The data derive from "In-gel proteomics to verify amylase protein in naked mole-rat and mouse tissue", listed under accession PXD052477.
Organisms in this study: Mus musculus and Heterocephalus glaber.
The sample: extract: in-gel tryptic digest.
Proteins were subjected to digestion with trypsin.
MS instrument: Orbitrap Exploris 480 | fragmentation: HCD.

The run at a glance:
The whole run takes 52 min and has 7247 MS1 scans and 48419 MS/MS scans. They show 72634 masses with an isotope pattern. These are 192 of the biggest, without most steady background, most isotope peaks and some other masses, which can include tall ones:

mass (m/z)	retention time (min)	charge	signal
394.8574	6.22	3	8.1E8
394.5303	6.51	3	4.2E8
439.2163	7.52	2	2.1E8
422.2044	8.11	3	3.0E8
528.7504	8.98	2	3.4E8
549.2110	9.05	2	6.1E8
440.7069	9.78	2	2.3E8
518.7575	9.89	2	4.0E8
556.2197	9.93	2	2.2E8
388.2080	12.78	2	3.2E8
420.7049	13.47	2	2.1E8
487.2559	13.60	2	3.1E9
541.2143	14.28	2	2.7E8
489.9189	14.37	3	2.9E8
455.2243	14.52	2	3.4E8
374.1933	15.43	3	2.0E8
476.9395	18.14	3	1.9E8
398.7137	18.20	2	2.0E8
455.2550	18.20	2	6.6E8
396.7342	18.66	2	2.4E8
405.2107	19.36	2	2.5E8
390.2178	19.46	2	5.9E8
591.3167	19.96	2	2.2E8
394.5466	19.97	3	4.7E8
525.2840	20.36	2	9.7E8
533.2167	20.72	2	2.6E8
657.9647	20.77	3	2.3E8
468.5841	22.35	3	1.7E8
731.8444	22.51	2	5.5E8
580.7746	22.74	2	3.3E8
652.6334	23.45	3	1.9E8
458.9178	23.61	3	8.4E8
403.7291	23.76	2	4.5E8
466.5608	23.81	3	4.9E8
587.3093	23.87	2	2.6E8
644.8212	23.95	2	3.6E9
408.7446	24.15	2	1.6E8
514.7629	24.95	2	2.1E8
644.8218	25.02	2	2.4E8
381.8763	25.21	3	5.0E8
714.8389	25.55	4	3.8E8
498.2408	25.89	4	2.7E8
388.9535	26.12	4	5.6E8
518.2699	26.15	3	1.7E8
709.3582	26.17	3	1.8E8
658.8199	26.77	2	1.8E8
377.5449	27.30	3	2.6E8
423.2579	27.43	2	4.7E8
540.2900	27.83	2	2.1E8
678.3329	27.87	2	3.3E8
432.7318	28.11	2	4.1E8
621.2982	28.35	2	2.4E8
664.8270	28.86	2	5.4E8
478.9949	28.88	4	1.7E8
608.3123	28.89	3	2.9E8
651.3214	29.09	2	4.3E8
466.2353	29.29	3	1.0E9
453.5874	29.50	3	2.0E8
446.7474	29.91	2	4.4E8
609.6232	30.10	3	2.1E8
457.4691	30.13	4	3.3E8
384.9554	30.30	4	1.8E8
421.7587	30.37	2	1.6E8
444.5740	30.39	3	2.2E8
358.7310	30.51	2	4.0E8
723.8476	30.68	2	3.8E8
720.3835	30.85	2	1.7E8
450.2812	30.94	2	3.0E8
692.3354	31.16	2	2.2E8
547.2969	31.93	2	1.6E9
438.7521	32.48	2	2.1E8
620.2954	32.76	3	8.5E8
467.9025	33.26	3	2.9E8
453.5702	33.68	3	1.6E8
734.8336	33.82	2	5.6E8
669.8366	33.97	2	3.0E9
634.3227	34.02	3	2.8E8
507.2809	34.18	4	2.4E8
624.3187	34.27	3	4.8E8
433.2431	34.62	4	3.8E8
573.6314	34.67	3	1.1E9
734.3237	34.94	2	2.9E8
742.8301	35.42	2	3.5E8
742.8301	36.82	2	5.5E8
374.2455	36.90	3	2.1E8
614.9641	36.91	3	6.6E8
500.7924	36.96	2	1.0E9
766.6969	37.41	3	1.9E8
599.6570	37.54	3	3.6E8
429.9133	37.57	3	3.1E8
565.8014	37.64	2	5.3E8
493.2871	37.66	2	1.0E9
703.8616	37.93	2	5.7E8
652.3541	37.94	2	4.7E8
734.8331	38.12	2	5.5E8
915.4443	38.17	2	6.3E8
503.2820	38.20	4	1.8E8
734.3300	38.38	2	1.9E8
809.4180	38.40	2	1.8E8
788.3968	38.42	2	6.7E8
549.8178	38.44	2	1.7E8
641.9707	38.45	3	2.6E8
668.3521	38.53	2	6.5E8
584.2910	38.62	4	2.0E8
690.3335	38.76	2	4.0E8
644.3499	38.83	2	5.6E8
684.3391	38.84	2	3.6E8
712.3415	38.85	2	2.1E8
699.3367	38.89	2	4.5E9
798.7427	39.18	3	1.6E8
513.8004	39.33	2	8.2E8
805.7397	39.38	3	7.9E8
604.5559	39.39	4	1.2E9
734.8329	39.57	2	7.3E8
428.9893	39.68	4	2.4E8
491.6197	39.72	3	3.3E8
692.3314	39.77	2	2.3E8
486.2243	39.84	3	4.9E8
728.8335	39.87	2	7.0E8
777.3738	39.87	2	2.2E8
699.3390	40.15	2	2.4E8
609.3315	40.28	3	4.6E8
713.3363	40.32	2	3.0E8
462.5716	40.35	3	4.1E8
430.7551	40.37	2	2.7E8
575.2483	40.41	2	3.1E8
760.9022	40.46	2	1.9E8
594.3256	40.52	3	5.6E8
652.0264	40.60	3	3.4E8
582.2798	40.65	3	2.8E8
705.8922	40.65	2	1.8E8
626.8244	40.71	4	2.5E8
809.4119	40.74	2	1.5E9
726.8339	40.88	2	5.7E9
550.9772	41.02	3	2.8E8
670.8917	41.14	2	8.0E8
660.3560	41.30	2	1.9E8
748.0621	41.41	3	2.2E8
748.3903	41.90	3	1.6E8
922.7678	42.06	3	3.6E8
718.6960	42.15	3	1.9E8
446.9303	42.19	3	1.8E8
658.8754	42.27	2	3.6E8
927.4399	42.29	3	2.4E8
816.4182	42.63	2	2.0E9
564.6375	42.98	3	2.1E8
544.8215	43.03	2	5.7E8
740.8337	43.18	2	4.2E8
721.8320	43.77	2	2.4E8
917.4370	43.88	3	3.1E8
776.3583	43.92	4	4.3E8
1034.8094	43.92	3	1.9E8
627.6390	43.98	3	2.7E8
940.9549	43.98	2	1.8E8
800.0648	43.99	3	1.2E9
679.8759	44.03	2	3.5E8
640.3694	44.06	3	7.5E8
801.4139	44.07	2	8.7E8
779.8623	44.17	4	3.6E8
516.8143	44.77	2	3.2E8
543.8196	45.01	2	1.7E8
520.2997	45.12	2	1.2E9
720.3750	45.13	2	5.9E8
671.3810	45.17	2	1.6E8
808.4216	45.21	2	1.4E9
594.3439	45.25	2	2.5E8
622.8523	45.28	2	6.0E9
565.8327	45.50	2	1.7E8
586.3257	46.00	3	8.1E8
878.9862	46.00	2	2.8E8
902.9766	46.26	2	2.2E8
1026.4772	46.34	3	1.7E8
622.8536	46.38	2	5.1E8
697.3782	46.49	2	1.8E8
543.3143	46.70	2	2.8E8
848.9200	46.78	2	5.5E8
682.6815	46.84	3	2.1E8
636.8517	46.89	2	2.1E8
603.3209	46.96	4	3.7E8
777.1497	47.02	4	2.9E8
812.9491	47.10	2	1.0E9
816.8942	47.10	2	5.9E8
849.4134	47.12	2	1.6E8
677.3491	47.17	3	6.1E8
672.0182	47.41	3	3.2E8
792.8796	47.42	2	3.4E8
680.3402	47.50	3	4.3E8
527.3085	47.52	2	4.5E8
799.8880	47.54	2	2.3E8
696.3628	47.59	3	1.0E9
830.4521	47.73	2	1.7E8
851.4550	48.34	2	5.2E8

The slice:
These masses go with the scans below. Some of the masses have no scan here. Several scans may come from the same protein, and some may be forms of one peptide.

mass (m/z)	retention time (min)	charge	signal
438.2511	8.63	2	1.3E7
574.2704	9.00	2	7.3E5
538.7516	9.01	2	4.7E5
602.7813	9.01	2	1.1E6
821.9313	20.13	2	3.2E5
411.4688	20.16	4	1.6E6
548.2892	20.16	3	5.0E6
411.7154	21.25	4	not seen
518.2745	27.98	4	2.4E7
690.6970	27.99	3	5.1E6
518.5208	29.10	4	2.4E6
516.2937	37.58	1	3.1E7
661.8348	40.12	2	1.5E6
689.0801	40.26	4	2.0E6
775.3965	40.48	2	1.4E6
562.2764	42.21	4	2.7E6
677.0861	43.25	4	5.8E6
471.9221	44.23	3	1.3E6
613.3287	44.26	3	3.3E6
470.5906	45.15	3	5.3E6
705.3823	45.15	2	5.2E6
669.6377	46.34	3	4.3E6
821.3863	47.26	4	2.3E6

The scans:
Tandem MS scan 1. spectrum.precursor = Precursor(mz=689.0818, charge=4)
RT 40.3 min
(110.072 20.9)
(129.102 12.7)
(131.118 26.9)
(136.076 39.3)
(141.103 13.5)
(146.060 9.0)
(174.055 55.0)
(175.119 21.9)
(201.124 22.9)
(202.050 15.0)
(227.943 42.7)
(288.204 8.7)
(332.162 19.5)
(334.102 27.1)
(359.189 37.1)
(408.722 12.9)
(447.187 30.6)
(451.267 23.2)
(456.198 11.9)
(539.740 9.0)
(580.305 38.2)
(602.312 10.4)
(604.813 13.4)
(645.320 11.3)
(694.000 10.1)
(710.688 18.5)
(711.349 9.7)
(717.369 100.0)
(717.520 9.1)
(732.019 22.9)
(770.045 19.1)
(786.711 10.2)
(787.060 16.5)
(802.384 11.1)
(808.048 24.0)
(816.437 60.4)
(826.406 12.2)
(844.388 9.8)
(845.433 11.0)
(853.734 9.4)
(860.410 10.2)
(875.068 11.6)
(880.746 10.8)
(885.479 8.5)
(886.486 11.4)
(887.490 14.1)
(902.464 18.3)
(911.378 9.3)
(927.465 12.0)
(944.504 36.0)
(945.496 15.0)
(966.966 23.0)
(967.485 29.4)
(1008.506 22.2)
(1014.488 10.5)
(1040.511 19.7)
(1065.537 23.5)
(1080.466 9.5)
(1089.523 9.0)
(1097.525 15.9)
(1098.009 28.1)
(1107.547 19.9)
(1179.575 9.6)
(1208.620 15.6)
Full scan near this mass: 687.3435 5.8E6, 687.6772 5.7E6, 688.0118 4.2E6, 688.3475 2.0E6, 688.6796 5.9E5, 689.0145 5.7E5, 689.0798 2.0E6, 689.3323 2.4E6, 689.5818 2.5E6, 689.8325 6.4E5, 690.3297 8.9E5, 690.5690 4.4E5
What each peak is: y1 +R at 175.119, y2 +L at 288.204, y3 +Y at 451.267, y4 +E at 580.305, y5 +H at 717.369, y5++ at 359.189, y6 +V at 816.437, y6++ at 408.722, y7 +Q at 944.504, y8 +Y at 1107.547, y9 +T at 1208.620, y9++ at 604.813, y13++ at 845.433, y14++ +N at 902.464, y15++ +E at 966.966, y16++ +M(ox) at 1040.511, y16+++ at 694.000, y17++ +N at 1097.525, y17+++ at 732.019, y19+++ +DL at 808.048, y20+++ +W(diox) at 880.746, b2 +IW(diox) at 332.162, b3 +D at 447.187, b20+++ at 860.410, y7-NH3 at 927.465, y16-CH4SO++ at 1008.506, internal W(diox)D at 334.102, imm(H) at 110.072, imm(Y) at 136.076
Interpretation: IW(diox)DLNM(ox)ENRPVETYQVHEYLR
Assignment confidence: fairly high
Source protein: Serine/threonine-protein phosphatase 2A 55 kDa regulatory subunit B alpha isoform (Ppp2r2a, Q6P1F6, Mus musculus)

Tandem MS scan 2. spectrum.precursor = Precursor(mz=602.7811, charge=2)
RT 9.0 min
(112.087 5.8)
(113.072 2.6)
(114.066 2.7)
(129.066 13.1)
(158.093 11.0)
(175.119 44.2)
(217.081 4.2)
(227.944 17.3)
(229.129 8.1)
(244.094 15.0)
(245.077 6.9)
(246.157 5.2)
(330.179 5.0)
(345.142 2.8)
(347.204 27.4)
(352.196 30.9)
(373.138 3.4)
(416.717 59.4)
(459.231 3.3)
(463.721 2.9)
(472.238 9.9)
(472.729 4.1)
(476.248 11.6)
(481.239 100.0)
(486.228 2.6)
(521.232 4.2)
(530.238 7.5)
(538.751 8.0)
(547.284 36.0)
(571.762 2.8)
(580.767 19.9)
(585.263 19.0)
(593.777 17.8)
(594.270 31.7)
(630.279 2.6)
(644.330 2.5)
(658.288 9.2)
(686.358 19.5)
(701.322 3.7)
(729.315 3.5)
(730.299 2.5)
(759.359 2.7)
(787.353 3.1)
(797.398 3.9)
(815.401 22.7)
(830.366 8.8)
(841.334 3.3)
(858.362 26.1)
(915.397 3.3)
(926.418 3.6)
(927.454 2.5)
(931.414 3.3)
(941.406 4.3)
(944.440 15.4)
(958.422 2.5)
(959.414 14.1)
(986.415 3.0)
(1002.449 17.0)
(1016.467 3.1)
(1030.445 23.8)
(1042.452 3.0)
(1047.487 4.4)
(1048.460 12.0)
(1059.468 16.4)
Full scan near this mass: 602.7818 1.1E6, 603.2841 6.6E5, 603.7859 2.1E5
What each peak is: y1 +R at 175.119, y2 +A at 246.157, y3 +T at 347.204, y4 +E at 476.248, y5 +A at 547.284, y6++ +R at 352.196, y7++ +E at 416.717, y8++ +E at 481.239, y9++ +D at 538.751, b2 +GA at 129.066, b3 +D at 244.094, b4 +E at 373.138, b6 +ER at 658.288, b7 +A at 729.315, b8 +E at 858.362, b9 +T at 959.414, b10 +A at 1030.445, y1-NH3 at 158.093, y2-NH3 at 229.129, y3-NH3 at 330.179, y6-NH3 at 686.358, y7-NH3 at 815.401, y8-NH3 at 944.440, y8-H2O++ at 472.238, y8-NH3++ at 472.729, y9-NH3 at 1059.468, y9-NH3++ at 530.238, b8-NH3 at 841.334, b9-H2O at 941.406, a4 at 345.142, a7 at 701.322, a8 at 830.366, a9 at 931.414, a10 at 1002.449, precursor-H2O++ at 593.777, precursor-NH3++ at 594.270, internal DE-CO at 217.081, internal DE at 245.077, internal EERA at 486.228, imm(R-NH3) at 112.087
Interpretation: GADEERAETAR
Assignment confidence: high
Source protein: T-complex protein 1 subunit beta (Cct2, P80314, Mus musculus)

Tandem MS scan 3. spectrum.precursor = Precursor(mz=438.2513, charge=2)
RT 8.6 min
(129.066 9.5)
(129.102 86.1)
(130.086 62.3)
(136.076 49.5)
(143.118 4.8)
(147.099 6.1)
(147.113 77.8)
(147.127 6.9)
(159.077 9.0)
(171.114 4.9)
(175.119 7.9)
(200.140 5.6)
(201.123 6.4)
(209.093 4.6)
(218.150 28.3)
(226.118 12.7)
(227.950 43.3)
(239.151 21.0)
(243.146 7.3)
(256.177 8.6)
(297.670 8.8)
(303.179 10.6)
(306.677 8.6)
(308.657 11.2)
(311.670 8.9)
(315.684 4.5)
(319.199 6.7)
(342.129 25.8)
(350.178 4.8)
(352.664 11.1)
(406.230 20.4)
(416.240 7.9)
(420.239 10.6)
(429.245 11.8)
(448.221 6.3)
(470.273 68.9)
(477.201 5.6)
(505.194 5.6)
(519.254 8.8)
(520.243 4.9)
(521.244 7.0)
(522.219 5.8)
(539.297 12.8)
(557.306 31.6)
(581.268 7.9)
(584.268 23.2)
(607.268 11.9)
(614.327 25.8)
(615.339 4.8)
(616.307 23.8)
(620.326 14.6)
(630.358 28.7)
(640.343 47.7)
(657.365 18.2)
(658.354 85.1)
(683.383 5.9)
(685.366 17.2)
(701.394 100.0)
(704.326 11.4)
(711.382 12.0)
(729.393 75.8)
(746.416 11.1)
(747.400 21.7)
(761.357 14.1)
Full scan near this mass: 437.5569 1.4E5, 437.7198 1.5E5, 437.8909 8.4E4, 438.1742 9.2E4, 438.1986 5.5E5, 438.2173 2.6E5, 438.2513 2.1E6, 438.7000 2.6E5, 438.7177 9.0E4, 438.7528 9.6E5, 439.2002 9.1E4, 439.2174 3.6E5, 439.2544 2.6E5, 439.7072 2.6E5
What each peak is: y1 +K at 147.113, y2 +A at 218.150, y3 +T at 319.199, y4 +S at 406.230, y6 +VD at 620.326, b2 +VR at 256.177, b4 +VD at 470.273, b5 +S at 557.306, b6 +T at 658.354, b7 +A at 729.393, y1-H2O at 129.102, y1-NH3 at 130.086, y2-H2O at 200.140, y2-NH3 at 201.123, b2-NH3 at 239.151, b5-H2O at 539.297, b6-H2O at 640.343, b7-H2O at 711.382, a6 at 630.358, a7 at 701.394, precursor-H2O++ at 429.245
Interpretation: VRVDSTAK
Assignment confidence: high
Source protein: T-complex protein 1 subunit beta (Cct2, P80314, Mus musculus)

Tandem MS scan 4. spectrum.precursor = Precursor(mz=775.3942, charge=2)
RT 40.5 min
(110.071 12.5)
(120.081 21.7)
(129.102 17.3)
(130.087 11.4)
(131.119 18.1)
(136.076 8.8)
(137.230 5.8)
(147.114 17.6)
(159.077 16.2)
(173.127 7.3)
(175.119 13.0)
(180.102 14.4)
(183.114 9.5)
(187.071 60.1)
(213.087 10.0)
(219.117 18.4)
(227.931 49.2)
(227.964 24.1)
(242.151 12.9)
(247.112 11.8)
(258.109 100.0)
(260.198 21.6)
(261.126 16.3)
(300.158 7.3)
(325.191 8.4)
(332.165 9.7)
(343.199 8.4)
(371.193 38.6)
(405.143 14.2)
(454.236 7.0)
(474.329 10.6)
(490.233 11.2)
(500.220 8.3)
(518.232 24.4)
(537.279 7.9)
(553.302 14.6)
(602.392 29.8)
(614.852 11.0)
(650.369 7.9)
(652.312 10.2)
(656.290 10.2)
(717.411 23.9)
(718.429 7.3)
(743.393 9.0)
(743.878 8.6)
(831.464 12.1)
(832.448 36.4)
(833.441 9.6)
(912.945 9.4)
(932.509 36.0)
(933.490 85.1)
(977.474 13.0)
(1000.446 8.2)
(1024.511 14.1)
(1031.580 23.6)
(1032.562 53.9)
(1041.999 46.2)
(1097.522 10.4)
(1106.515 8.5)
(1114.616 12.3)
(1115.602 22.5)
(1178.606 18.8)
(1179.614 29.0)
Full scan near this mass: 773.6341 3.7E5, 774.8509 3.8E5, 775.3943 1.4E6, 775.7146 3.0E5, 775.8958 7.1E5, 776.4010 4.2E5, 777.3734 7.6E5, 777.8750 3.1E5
What each peak is: y1 +K at 147.114, y2 +L at 260.198, y4 +TI at 474.329, y6 +GA at 602.392, y7 +D at 717.411, y8 +N(deam) at 832.448, y9 +T at 933.490, y10 +V at 1032.562, y11 +M(ox) at 1179.614, b2 +DA at 187.071, b3 +A at 258.109, b4 +L at 371.193, b5 +M(ox) at 518.232, y1-H2O at 129.102, y1-NH3 at 130.087, y11-CH4SO at 1115.602, b5-H2O at 500.220, b6-CH4SO at 553.302, a2 at 159.077, a4 at 343.199, a5 at 490.233, precursor-CH4SO++ at 743.393, internal M(ox)V-CO at 219.117, internal M(ox)V at 247.112, internal LM(ox) at 261.126, internal ALM(ox) at 332.165
Interpretation: DAALM(ox)VTN(deam)DGATILK
Assignment confidence: fairly high
Source protein: T-complex protein 1 subunit beta (Cct2, P80314, Mus musculus)

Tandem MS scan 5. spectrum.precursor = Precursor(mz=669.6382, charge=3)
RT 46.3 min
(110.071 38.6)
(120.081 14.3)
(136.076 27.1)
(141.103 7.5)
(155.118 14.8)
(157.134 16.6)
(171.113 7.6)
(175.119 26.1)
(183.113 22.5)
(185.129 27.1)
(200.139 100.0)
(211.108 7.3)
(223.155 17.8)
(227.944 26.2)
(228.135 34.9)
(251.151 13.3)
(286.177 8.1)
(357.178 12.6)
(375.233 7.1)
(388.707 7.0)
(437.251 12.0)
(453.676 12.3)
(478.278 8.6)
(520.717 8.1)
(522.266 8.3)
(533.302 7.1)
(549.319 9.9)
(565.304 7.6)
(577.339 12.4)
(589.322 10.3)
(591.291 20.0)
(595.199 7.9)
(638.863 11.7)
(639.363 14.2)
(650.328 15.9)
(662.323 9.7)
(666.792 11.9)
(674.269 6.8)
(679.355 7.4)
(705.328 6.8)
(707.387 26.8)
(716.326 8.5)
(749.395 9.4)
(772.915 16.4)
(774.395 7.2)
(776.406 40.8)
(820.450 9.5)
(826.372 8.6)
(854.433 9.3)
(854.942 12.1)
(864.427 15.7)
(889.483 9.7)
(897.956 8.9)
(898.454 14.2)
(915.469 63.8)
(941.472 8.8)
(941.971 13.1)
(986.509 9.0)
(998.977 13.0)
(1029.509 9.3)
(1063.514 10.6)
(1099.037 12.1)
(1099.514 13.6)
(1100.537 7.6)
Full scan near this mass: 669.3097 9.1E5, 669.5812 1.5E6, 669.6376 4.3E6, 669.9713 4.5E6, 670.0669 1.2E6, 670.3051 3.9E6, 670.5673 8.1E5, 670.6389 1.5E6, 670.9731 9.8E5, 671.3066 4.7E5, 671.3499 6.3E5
What each peak is: -
Interpretation: none found

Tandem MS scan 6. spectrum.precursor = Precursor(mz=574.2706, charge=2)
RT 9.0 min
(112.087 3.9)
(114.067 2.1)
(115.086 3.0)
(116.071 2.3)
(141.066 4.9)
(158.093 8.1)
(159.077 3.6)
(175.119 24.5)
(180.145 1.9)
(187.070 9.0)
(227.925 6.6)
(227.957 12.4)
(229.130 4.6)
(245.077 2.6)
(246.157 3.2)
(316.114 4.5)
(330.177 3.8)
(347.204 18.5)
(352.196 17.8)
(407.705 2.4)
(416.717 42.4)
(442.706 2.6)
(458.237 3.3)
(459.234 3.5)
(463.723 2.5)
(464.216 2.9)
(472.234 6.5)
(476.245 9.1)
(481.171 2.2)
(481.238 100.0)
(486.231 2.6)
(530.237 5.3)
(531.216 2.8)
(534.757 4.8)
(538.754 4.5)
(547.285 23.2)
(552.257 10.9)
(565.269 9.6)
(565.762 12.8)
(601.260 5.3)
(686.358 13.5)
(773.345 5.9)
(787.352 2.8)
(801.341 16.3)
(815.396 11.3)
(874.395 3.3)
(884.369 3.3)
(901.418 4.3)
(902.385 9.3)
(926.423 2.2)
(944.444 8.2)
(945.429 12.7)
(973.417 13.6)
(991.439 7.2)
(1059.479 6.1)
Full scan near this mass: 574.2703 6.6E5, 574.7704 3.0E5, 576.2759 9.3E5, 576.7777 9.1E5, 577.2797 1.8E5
Compared with scan 2, the neutral mass is about 57.02 Da lighter. The two peak together, so the shorter may have broken off the longer in the ion source. Shared peaks include scan 2's y2, y3, y4, y5, y6++, y7++, y8++ and y9++. Shifted by that mass: that scan's b3 to 187.070 (b2 here), b4 to 316.114 (b3 here), b6 to 601.260 (b5 here), b8 to 801.341 (b7 here), b9 to 902.385 (b8 here).
What each peak is: y1 +R at 175.119, y2 +A at 246.157, y3 +T at 347.204, y4 +E at 476.245, y5 +A at 547.285, y6++ +R at 352.196, y7++ +E at 416.717, y8++ +E at 481.238, y9++ +D at 538.754, b2 +AD at 187.070, b3 +E at 316.114, b5 +ER at 601.260, b7 +AE at 801.341, b8 +T at 902.385, b9 +A at 973.417, y1-NH3 at 158.093, y2-NH3 at 229.130, y3-NH3 at 330.177, y4-H2O at 458.237, y6-NH3 at 686.358, y7-NH3 at 815.396, y8-NH3 at 944.444, y8-H2O++ at 472.234, y9-NH3 at 1059.479, y9-NH3++ at 530.237, b8-H2O at 884.369, a2 at 159.077, a7 at 773.345, a8 at 874.395, a9 at 945.429, precursor-H2O++ at 565.269, precursor-NH3++ at 565.762, internal DE at 245.077, internal EERA at 486.231, imm(R-NH3) at 112.087
Interpretation: ADEERAETAR
Assignment confidence: high
Source protein: T-complex protein 1 subunit beta (Cct2, P80314, Mus musculus)

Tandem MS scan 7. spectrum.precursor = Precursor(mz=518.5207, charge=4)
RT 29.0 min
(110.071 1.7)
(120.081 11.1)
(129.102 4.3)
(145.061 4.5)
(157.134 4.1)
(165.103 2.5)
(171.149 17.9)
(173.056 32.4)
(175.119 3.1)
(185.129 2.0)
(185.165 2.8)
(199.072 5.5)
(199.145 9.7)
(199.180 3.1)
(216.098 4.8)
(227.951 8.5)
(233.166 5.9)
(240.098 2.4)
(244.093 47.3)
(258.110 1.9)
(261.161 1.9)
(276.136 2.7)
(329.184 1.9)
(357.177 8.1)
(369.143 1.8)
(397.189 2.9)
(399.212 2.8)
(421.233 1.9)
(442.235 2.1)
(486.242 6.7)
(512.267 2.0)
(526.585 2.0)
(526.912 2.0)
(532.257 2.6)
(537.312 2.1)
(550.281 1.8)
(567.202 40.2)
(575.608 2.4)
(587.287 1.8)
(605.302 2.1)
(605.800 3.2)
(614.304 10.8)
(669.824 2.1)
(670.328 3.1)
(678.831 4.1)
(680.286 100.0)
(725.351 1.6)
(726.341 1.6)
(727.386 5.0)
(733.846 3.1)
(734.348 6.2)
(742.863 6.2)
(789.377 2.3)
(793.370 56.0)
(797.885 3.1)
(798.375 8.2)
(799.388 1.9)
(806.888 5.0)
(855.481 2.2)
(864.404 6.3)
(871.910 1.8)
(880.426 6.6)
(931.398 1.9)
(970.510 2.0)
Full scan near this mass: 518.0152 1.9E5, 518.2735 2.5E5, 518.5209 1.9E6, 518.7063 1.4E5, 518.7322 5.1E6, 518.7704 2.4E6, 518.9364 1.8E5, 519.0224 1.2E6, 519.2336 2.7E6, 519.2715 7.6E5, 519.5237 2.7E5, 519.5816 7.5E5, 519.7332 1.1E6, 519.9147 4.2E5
What each peak is: y1 +R at 175.119, y3 +HS at 399.212, y4 +S at 486.242, y5 +Q at 614.304, y6 +I at 727.386, y7 +K at 855.481, y8 +N(deam) at 970.510, y9++ +E at 550.281, y11++ +EQ at 678.831, y12++ +Q at 742.863, y13++ +Q at 806.888, y14++ +F at 880.426, y14+++ at 587.287, b2 +VV at 199.145, y10-H2O++ at 605.302, y10-NH3++ at 605.800, y11-H2O++ at 669.824, y12-NH3++ at 734.348, y13-H2O++ at 797.885, y13-NH3++ at 798.375, y14-NH3++ at 871.910, a2 at 171.149, internal IQS at 329.184, imm(H) at 110.071, imm(F) at 120.081, y11-H2O++ isotope at 670.328
Interpretation: VVIFQQEQEN(deam)KIQSHSR
Assignment confidence: high
Source protein: Serine/threonine-protein phosphatase 2A 55 kDa regulatory subunit B alpha isoform (Ppp2r2a, Q6P1F6, Mus musculus)

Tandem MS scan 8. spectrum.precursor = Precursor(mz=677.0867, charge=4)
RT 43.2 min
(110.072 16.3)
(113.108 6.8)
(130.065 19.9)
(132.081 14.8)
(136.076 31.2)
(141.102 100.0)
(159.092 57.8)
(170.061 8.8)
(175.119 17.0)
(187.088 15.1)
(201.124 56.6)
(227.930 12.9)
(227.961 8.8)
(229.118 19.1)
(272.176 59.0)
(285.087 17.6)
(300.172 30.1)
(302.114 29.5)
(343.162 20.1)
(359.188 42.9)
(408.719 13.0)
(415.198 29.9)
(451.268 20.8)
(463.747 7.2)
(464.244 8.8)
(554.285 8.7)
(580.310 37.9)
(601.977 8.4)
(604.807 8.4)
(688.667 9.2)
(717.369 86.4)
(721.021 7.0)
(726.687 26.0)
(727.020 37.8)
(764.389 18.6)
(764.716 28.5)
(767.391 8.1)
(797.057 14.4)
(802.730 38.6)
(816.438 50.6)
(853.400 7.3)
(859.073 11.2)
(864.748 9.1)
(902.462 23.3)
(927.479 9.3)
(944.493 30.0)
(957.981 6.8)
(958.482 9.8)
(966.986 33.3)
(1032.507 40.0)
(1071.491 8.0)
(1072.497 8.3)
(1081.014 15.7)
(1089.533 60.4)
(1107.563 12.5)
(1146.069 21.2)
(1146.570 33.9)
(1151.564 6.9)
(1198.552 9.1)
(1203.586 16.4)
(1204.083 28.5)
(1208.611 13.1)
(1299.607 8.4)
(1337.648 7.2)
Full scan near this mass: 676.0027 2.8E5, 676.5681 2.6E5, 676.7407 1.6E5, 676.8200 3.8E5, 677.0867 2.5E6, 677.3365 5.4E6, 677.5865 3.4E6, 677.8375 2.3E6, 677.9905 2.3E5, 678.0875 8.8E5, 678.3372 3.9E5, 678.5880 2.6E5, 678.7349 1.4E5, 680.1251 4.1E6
Relative to scan 1, this peptide measures about 47.98 Da lighter. The peaks in common include scan 1's y6, y6++, y7, y8, y9, y9++, y14++ and y15++. Shifted by that mass, divided by the ion's charge: that scan's y20+++ to 864.748.
What each peak is: y1 +R at 175.119, y3 +YL at 451.268, y4 +E at 580.310, y5 +H at 717.369, y5++ at 359.188, y6 +V at 816.438, y6++ at 408.719, y7 +Q at 944.493, y8 +Y at 1107.563, y8++ at 554.285, y9 +T at 1208.611, y9++ at 604.807, y10 +E at 1337.648, y12++ +PV at 767.391, y14++ +NR at 902.462, y14+++ at 601.977, y15++ +E at 966.986, y16++ +M at 1032.507, y16+++ at 688.667, y17++ +N at 1089.533, y17+++ at 726.687, y18++ +L at 1146.069, y18+++ at 764.389, y19++ +D at 1203.586, y19+++ at 802.730, y20+++ +W at 864.748, b2 +IW at 300.172, b3 +D at 415.198, y7-NH3 at 927.479, y7-H2O++ at 463.747, y7-NH3++ at 464.244, y15-H2O++ at 957.981, y15-NH3++ at 958.482, y17-NH3++ at 1081.014, a2 at 272.176, internal DL-CO at 201.124, internal DL at 229.118, internal WD at 302.114, internal DLN at 343.162, imm(H) at 110.072, imm(Y) at 136.076, imm(W) at 159.092, y17+++ isotope at 727.020, y18++ isotope at 1146.570, y19++ isotope at 1204.083
Interpretation: IWDLNMENRPVETYQVHEYLR
Assignment confidence: high
Source protein: Serine/threonine-protein phosphatase 2A 55 kDa regulatory subunit B alpha isoform (Ppp2r2a, Q6P1F6, Mus musculus)

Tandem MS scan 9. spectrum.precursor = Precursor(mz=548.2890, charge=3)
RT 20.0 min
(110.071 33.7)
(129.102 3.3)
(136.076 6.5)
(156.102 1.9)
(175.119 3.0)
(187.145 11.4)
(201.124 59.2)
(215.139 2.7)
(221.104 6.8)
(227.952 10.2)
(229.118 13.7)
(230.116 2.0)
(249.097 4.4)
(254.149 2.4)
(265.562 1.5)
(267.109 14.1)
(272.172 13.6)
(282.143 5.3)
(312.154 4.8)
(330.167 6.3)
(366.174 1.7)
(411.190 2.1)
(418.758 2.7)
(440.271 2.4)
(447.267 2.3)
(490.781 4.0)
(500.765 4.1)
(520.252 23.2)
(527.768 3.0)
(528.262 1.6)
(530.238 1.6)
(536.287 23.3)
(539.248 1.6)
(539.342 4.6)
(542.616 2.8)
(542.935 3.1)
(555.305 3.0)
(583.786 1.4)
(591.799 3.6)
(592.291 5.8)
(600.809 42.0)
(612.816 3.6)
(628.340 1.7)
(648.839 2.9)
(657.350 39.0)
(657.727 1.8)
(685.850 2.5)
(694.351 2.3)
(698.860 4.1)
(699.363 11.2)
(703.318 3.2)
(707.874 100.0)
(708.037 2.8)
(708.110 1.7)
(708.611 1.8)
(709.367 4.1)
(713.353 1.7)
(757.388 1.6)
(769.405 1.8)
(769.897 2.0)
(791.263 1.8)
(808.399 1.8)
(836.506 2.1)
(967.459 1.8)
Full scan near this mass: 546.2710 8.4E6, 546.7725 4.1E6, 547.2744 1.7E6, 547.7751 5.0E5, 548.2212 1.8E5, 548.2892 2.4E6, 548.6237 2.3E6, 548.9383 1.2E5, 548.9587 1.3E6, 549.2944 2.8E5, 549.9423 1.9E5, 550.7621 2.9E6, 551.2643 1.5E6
What each peak is: y1 +R at 175.119, y2 +P at 272.172, y6 at 757.388, y8++ +SR at 500.765, y9++ +A at 536.287, y10++ +E at 600.809, y11++ +L at 657.350, y12++ +T at 707.874, b2 +DI at 229.118, b3 +T at 330.167, y9-NH3++ at 527.768, y10-H2O++ at 591.799, y10-NH3++ at 592.291, y11-NH3++ at 648.839, y12-NH3++ at 699.363, b3-H2O at 312.154, a2 at 201.124, precursor-NH3+++ at 542.616, internal IT-CO at 187.145, internal IT at 215.139
Interpretation: DITLEASRENNKPR
Assignment confidence: high
Source protein: Serine/threonine-protein phosphatase 2A 55 kDa regulatory subunit B alpha isoform (Ppp2r2a, Q6P1F6, Mus musculus)

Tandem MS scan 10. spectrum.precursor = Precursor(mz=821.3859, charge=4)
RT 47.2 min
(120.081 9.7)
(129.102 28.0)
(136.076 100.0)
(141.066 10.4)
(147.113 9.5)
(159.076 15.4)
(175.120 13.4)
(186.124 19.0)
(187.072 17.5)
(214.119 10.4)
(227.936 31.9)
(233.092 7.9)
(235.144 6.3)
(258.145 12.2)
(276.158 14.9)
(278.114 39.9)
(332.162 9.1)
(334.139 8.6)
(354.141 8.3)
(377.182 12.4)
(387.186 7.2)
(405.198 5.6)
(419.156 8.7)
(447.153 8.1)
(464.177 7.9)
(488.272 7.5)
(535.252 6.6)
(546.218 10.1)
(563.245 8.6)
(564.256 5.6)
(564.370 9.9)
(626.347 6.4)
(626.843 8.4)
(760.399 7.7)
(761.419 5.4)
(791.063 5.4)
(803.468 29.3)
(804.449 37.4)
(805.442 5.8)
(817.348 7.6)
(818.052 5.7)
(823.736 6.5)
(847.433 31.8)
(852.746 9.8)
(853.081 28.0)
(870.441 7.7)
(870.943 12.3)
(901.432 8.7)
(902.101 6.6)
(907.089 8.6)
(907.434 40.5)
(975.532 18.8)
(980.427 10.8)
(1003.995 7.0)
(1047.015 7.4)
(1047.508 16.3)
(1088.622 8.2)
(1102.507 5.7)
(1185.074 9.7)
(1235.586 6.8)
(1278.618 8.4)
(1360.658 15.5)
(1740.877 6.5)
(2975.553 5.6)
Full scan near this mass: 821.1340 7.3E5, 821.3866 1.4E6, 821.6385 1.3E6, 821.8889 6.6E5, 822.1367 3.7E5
What each peak is: y1 +K at 147.113, y2 +E at 276.158, y3 +E at 405.198, y6 +LEI at 760.399, y7 +S at 847.433, y8 +K at 975.532, y8++ at 488.272, y9 +L at 1088.622, y10++ +Y at 626.347, y14++ at 870.441, y17++ +SHE at 1047.015, y20+++ +TFQ at 823.736, y21++ +S at 1278.618, y21+++ at 852.746, y22+++ +Y at 907.089, b2 +GE at 187.072, b4 +YN at 464.177, b5 +V at 563.245, y1-H2O at 129.102, y2-H2O at 258.145, y3-H2O at 387.186, y18-NH3++ at 1102.507, b4-NH3 at 447.153, b5-NH3 at 546.218, a2 at 159.076, a5 at 535.252, internal NV-CO at 186.124, internal NV at 214.119, internal YN at 278.114, internal SHE at 354.141, internal YNV at 377.182, imm(F) at 120.081, imm(Y) at 136.076, y10++ isotope at 626.843, y21+++ isotope at 853.081, y14++ isotope at 870.943, y17++ isotope at 1047.508
Interpretation: GEYNVYSTFQSHEPEFDYLKSLEIEEK via the M+1 peak
Assignment confidence: medium
Lower-ranked matches: GEYNVYSTFQ(deam)SHEPEFDYLKSLEIEEK [very low]
Either deamidation, or the instrument picked a heavier isotope.
Source protein: Serine/threonine-protein phosphatase 2A 55 kDa regulatory subunit B alpha isoform (Ppp2r2a, Q6P1F6, Mus musculus) (or a close relative), if the peptide is right

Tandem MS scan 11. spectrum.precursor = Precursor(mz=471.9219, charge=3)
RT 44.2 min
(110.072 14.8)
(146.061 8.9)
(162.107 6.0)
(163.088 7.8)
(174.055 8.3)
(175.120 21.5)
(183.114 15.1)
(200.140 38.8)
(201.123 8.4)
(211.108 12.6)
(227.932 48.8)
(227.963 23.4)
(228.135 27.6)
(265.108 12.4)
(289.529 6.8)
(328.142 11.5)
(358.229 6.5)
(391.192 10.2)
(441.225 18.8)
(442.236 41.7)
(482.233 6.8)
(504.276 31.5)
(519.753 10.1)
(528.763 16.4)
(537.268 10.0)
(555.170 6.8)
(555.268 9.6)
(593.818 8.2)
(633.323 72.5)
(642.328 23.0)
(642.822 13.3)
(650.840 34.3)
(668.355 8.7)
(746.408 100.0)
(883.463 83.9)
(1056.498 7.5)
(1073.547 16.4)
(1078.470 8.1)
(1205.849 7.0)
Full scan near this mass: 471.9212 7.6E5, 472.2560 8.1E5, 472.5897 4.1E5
What each peak is: y1 +R at 175.120, y3 +TD at 391.192, y4 +I at 504.276, y5 +E at 633.323, y6 +L at 746.408, y7 +H at 883.463, y7++ at 442.236, y8 +W(kyn) at 1073.547, y8++ at 537.268, y9++ +L at 593.818, y10++ +N at 650.840, b2 +IN at 228.135, b5 +LW(kyn)H at 668.355, y8-NH3++ at 528.763, y10-NH3++ at 642.328, b2-NH3 at 211.108, a2 at 200.140, internal W(kyn)H at 328.142, internal LW(kyn)H at 441.225, internal NLW(kyn)H at 555.268, imm(H) at 110.072
Interpretation: INLW(kyn)HLEITDR
Assignment confidence: fairly high
Source protein: Serine/threonine-protein phosphatase 2A 55 kDa regulatory subunit B alpha isoform (Ppp2r2a, Q6P1F6, Mus musculus) (or a close relative)

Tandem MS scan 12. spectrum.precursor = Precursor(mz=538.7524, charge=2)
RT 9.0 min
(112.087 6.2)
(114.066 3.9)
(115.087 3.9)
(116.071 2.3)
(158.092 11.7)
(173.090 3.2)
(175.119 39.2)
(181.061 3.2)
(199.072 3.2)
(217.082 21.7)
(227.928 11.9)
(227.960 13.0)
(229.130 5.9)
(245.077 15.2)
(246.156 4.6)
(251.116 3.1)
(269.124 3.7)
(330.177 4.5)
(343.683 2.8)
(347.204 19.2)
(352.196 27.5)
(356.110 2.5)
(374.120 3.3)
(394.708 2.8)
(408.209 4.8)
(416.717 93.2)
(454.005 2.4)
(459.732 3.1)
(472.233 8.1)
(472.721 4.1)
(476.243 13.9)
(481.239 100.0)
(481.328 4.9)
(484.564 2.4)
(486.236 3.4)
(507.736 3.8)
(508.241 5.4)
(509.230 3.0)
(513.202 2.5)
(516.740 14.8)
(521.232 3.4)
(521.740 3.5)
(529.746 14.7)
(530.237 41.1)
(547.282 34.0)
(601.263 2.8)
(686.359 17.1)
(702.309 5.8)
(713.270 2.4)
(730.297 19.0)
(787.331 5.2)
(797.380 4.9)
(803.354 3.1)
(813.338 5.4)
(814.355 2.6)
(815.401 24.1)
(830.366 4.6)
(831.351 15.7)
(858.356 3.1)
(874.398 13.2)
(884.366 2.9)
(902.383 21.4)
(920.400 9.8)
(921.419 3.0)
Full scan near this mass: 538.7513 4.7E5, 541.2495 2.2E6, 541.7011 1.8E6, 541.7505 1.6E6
Against scan 6, this peptide measures about 71.04 Da lighter. The two peak together, so the shorter may have broken off the longer in the ion source. Shared peaks include scan 6's y1, y2, y3, y4, y5, y6++, y7++ and y8++. Moved by the same mass: scan 6's b3 to 245.077 (b2 here), b7 to 730.297 (b6 here), b8 to 831.351 (b7 here), b9 to 902.383 (b8 here).
What each peak is: y1 +R at 175.119, y2 +A at 246.156, y3 +T at 347.204, y4 +E at 476.243, y5 +A at 547.282, y6++ +R at 352.196, y7++ +E at 416.717, y8++ +E at 481.239, b2 +DE at 245.077, b3 +E at 374.120, b5 +RA at 601.263, b6 +E at 730.297, b7 +T at 831.351, b8 +A at 902.383, y1-NH3 at 158.092, y2-NH3 at 229.130, y3-NH3 at 330.177, y6-NH3 at 686.359, y6-NH3++ at 343.683, y7-NH3 at 815.401, y8-H2O++ at 472.233, y8-NH3++ at 472.721, b3-H2O at 356.110, b6-NH3 at 713.270, b7-H2O at 813.338, b8-H2O at 884.366, a2 at 217.082, a6 at 702.309, a7 at 803.354, precursor-H2O++ at 529.746, precursor-NH3++ at 530.237, internal TA at 173.090, imm(R-NH3) at 112.087
Interpretation: DEERAETAR
Assignment confidence: high
Source protein: T-complex protein 1 subunit beta (Cct2, P80314, Mus musculus)

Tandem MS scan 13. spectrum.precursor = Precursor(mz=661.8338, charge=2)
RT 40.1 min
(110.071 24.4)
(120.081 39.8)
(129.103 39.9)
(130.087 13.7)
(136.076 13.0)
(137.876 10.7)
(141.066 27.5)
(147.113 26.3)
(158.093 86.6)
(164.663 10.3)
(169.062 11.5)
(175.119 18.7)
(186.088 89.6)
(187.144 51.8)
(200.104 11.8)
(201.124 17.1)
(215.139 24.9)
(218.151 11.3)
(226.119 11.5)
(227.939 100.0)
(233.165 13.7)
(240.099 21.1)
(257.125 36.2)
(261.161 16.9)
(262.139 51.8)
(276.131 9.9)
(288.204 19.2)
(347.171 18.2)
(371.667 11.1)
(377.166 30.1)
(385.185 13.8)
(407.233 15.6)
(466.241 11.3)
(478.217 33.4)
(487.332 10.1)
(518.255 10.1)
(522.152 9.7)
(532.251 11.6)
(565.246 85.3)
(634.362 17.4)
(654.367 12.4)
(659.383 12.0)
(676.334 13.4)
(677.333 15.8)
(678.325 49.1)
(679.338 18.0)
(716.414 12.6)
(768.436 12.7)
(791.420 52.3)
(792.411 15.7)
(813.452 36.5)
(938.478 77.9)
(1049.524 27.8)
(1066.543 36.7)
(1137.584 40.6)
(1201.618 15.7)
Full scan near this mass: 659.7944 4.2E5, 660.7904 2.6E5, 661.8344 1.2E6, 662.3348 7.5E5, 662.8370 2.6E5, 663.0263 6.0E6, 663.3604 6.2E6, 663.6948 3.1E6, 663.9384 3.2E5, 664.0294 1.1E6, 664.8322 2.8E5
What each peak is: y1 +K at 147.113, y2 +D at 262.139, y3 +N(deam) at 377.166, y4 +T at 478.217, y5 +S at 565.246, y6 +L at 678.325, y7 +L at 791.420, y8 +F at 938.478, y9 +Q at 1066.543, y10 +A at 1137.584, b2 +NA at 186.088, b3 +A at 257.125, b4 +Q at 385.185, b5 +F at 532.251, y1-H2O at 129.103, y1-NH3 at 130.087, y9-NH3 at 1049.524, b2-NH3 at 169.062, b3-NH3 at 240.099, a2 at 158.093, internal AQ at 200.104, internal LS at 201.124, internal FL-CO at 233.165, internal FL at 261.161, internal AQF at 347.171, imm(F) at 120.081
Interpretation: NAAQFLLSTN(deam)DK
Assignment confidence: high
Source protein: Serine/threonine-protein phosphatase 2A 55 kDa regulatory subunit B alpha isoform (Ppp2r2a, Q6P1F6, Mus musculus)

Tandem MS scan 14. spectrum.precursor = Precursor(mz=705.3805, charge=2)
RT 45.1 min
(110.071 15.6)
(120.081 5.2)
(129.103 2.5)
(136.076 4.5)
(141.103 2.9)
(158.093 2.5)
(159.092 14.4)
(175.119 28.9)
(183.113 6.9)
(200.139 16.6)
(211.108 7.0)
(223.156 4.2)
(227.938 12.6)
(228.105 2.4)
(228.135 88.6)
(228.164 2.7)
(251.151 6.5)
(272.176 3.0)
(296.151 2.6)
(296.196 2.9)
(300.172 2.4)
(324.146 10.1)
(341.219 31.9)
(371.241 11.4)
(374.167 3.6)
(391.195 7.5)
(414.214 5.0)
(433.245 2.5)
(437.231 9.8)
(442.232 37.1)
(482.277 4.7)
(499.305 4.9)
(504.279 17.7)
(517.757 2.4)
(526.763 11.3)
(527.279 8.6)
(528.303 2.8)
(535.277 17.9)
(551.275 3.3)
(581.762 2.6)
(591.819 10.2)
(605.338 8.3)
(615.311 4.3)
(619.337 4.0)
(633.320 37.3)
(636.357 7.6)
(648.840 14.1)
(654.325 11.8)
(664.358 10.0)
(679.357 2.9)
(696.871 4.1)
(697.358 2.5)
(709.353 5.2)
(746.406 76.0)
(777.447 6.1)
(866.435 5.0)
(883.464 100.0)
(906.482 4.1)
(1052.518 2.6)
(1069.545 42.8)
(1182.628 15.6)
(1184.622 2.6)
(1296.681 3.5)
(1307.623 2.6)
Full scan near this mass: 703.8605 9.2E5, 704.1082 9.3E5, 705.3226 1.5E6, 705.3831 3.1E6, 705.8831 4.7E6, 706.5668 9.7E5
Compared with scan 11, the neutral mass is about 4.00 Da lighter. Recurring here: that scan's b2, y1, y3, y4, y5, y6, y7 and y7++. Moved by the same mass, divided by the ion's charge: scan 11's b5 to 664.358, y8 to 1069.545, y8++ to 535.277, y9++ to 591.819, y10++ to 648.840.
What each peak is: y1 +R at 175.119, y3 +TD at 391.195, y4 +I at 504.279, y5 +E at 633.320, y6 +L at 746.406, y7 +H at 883.464, y7++ at 442.232, y8 +W at 1069.545, y8++ at 535.277, y9 +L at 1182.628, y9++ at 591.819, y10 +N at 1296.681, y10++ at 648.840, b2 +IN at 228.135, b3 +L at 341.219, b5 +WH at 664.358, b6 +L at 777.447, b7 +E at 906.482, y1-NH3 at 158.093, y3-NH3 at 374.167, y5-H2O at 615.311, y7-NH3 at 866.435, y8-NH3 at 1052.518, y8-NH3++ at 526.763, b2-NH3 at 211.108, a2 at 200.139, precursor-NH3++ at 696.871, internal HL-CO at 223.156, internal HL at 251.151, internal LW-CO at 272.176, internal WH-CO at 296.151, internal LW at 300.172, internal WH at 324.146, internal NLW at 414.214, internal LWH at 437.231, internal NLWH at 551.275, imm(H) at 110.071, imm(W) at 159.092
Interpretation: INLWHLEITDR
Assignment confidence: high
Source protein: Serine/threonine-protein phosphatase 2A 55 kDa regulatory subunit B alpha isoform (Ppp2r2a, Q6P1F6, Mus musculus) (or a close relative)

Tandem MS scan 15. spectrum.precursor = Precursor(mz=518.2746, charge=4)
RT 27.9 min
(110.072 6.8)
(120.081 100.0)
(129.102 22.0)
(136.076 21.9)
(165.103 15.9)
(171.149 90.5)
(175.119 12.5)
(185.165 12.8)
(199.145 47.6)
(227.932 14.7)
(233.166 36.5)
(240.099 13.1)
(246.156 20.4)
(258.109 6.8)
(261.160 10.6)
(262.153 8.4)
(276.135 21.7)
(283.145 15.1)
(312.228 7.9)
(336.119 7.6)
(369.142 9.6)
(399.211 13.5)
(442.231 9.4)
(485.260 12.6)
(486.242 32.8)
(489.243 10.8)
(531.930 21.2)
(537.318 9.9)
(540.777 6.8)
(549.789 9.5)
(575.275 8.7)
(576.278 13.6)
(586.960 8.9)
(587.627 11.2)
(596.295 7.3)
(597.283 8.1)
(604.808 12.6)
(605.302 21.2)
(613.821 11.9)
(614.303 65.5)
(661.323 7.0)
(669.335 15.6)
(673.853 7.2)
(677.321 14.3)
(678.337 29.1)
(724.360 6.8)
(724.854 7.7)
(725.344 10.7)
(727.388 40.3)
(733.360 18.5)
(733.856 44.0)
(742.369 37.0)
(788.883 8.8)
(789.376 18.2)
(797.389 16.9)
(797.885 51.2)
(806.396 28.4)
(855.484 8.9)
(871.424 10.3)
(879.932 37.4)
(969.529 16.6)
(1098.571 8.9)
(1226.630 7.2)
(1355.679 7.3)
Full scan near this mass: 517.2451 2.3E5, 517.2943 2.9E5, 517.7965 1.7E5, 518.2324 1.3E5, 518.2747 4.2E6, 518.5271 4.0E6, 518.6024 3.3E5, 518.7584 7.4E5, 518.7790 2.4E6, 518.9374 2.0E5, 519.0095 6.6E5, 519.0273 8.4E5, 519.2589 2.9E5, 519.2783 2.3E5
Against scan 7, this peptide measures about 0.98 Da lighter. The peaks in common include scan 7's b2, y1, y3, y4, y5, y6 and y7. Moved by the same mass, divided by the ion's charge: that scan's y8 to 969.529, y9++ to 549.789, y11++ to 678.337, y12++ to 742.369, y13++ to 806.396.
What each peak is: y1 +R at 175.119, y2 +S at 262.153, y3 +H at 399.211, y4 +S at 486.242, y5 +Q at 614.303, y6 +I at 727.388, y7 +K at 855.484, y8 +N at 969.529, y8++ at 485.260, y9 +E at 1098.571, y9++ at 549.789, y10 +Q at 1226.630, y10++ at 613.821, y11 +E at 1355.679, y11++ at 678.337, y12++ +Q at 742.369, y13++ +Q at 806.396, y14++ +F at 879.932, y14+++ at 586.960, b2 +VV at 199.145, b3 +I at 312.228, y5-H2O at 596.295, y5-NH3 at 597.283, y9-H2O++ at 540.777, y10-H2O++ at 604.808, y10-NH3++ at 605.302, y11-H2O++ at 669.335, y12-H2O++ at 733.360, y12-NH3++ at 733.856, y13-H2O++ at 797.389, y13-NH3++ at 797.885, y14-NH3++ at 871.424, a2 at 171.149, internal IF-CO at 233.166, internal QE-H2O at 240.099, internal QE at 258.109, internal IF at 261.160, internal FQ at 276.135, imm(H) at 110.072, imm(F) at 120.081
Interpretation: VVIFQQEQENKIQSHSR
Assignment confidence: high
Source protein: Serine/threonine-protein phosphatase 2A 55 kDa regulatory subunit B alpha isoform (Ppp2r2a, Q6P1F6, Mus musculus)

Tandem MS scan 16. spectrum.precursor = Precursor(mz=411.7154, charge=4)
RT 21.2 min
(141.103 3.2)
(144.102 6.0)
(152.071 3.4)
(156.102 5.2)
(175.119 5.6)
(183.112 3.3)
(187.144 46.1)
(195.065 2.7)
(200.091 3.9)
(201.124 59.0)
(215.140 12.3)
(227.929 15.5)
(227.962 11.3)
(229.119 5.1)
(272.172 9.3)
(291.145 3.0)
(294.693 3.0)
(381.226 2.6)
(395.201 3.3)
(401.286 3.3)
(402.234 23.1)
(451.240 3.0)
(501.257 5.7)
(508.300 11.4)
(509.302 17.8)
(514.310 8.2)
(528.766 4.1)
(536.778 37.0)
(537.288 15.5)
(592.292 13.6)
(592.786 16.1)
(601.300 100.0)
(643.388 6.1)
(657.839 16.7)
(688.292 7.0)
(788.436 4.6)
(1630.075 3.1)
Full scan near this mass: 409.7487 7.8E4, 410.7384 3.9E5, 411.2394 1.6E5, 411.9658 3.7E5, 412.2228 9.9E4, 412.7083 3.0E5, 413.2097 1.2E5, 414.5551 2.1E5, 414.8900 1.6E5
Compared with scan 9, this peptide measures about 0.99 Da heavier. Recurring here: that scan's b2, y1 and y2. Shifted by that mass, divided by the ion's charge: scan 9's y8++ to 501.257, y9++ to 536.778, y10++ to 601.300, y11++ to 657.839.
What each peak is: y1 +R at 175.119, y2 +P at 272.172, y4 +NK at 514.310, y8++ at 501.257, y9++ +A at 536.778, y10++ +E at 601.300, y11++ +L at 657.839, b2 +DI at 229.119, y10-H2O++ at 592.292, y10-NH3++ at 592.786, a2 at 201.124, internal IT-CO at 187.144, internal IT at 215.140
Interpretation: DITLEASREN(deam)NKPR
Assignment confidence: fairly high
Source protein: Serine/threonine-protein phosphatase 2A 55 kDa regulatory subunit B alpha isoform (Ppp2r2a, Q6P1F6, Mus musculus)

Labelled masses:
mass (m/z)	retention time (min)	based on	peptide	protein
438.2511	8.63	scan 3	VRVDSTAK	Cct2
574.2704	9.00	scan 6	ADEERAETAR	Cct2
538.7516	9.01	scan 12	DEERAETAR	Cct2
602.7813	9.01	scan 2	GADEERAETAR	Cct2
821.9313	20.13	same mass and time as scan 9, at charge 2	DITLEASRENNKPR	Ppp2r2a
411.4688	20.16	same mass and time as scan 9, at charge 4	DITLEASRENNKPR	Ppp2r2a
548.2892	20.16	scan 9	DITLEASRENNKPR	Ppp2r2a
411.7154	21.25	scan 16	DITLEASREN(deam)NKPR	Ppp2r2a
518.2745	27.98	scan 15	VVIFQQEQENKIQSHSR	Ppp2r2a
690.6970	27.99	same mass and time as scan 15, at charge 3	VVIFQQEQENKIQSHSR	Ppp2r2a
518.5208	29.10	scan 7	VVIFQQEQEN(deam)KIQSHSR	Ppp2r2a
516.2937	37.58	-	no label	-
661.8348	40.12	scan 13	NAAQFLLSTN(deam)DK	Ppp2r2a
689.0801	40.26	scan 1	IW(diox)DLNM(ox)ENRPVETYQVHEYLR	Ppp2r2a
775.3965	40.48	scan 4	DAALM(ox)VTN(deam)DGATILK	Cct2
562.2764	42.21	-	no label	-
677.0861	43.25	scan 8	IWDLNMENRPVETYQVHEYLR	Ppp2r2a
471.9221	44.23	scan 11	INLW(kyn)HLEITDR	Ppp2r2a (or a close relative)
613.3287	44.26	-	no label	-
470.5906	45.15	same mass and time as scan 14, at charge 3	INLWHLEITDR	Ppp2r2a (or a close relative)
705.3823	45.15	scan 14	INLWHLEITDR	Ppp2r2a (or a close relative)
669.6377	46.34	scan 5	no label	-
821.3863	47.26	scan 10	GEYNVYSTFQSHEPEFDYLKSLEIEEK via the M+1 peak (uncertain)	Ppp2r2a (or a close relative), if the peptide is right

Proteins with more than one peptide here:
- Scans 1, 7, 8, 9, 11, 13, 14, 15 and 16: 5 peptides of Serine/threonine-protein phosphatase 2A 55 kDa regulatory subunit B alpha isoform (Ppp2r2a, Q6P1F6, Mus musculus). These scans cover residues 52-68, 106-117, 200-210, 310-330 and 376-389 of its 447 residues. 1 of the peptides could also come from a close relative. Scan 10 may belong here too.
- Scans 2, 3, 4, 6 and 12: 5 peptides of T-complex protein 1 subunit beta (Cct2, P80314, Mus musculus). These scans cover residues 15-25, 58-72 and 256-263 of its 535 residues.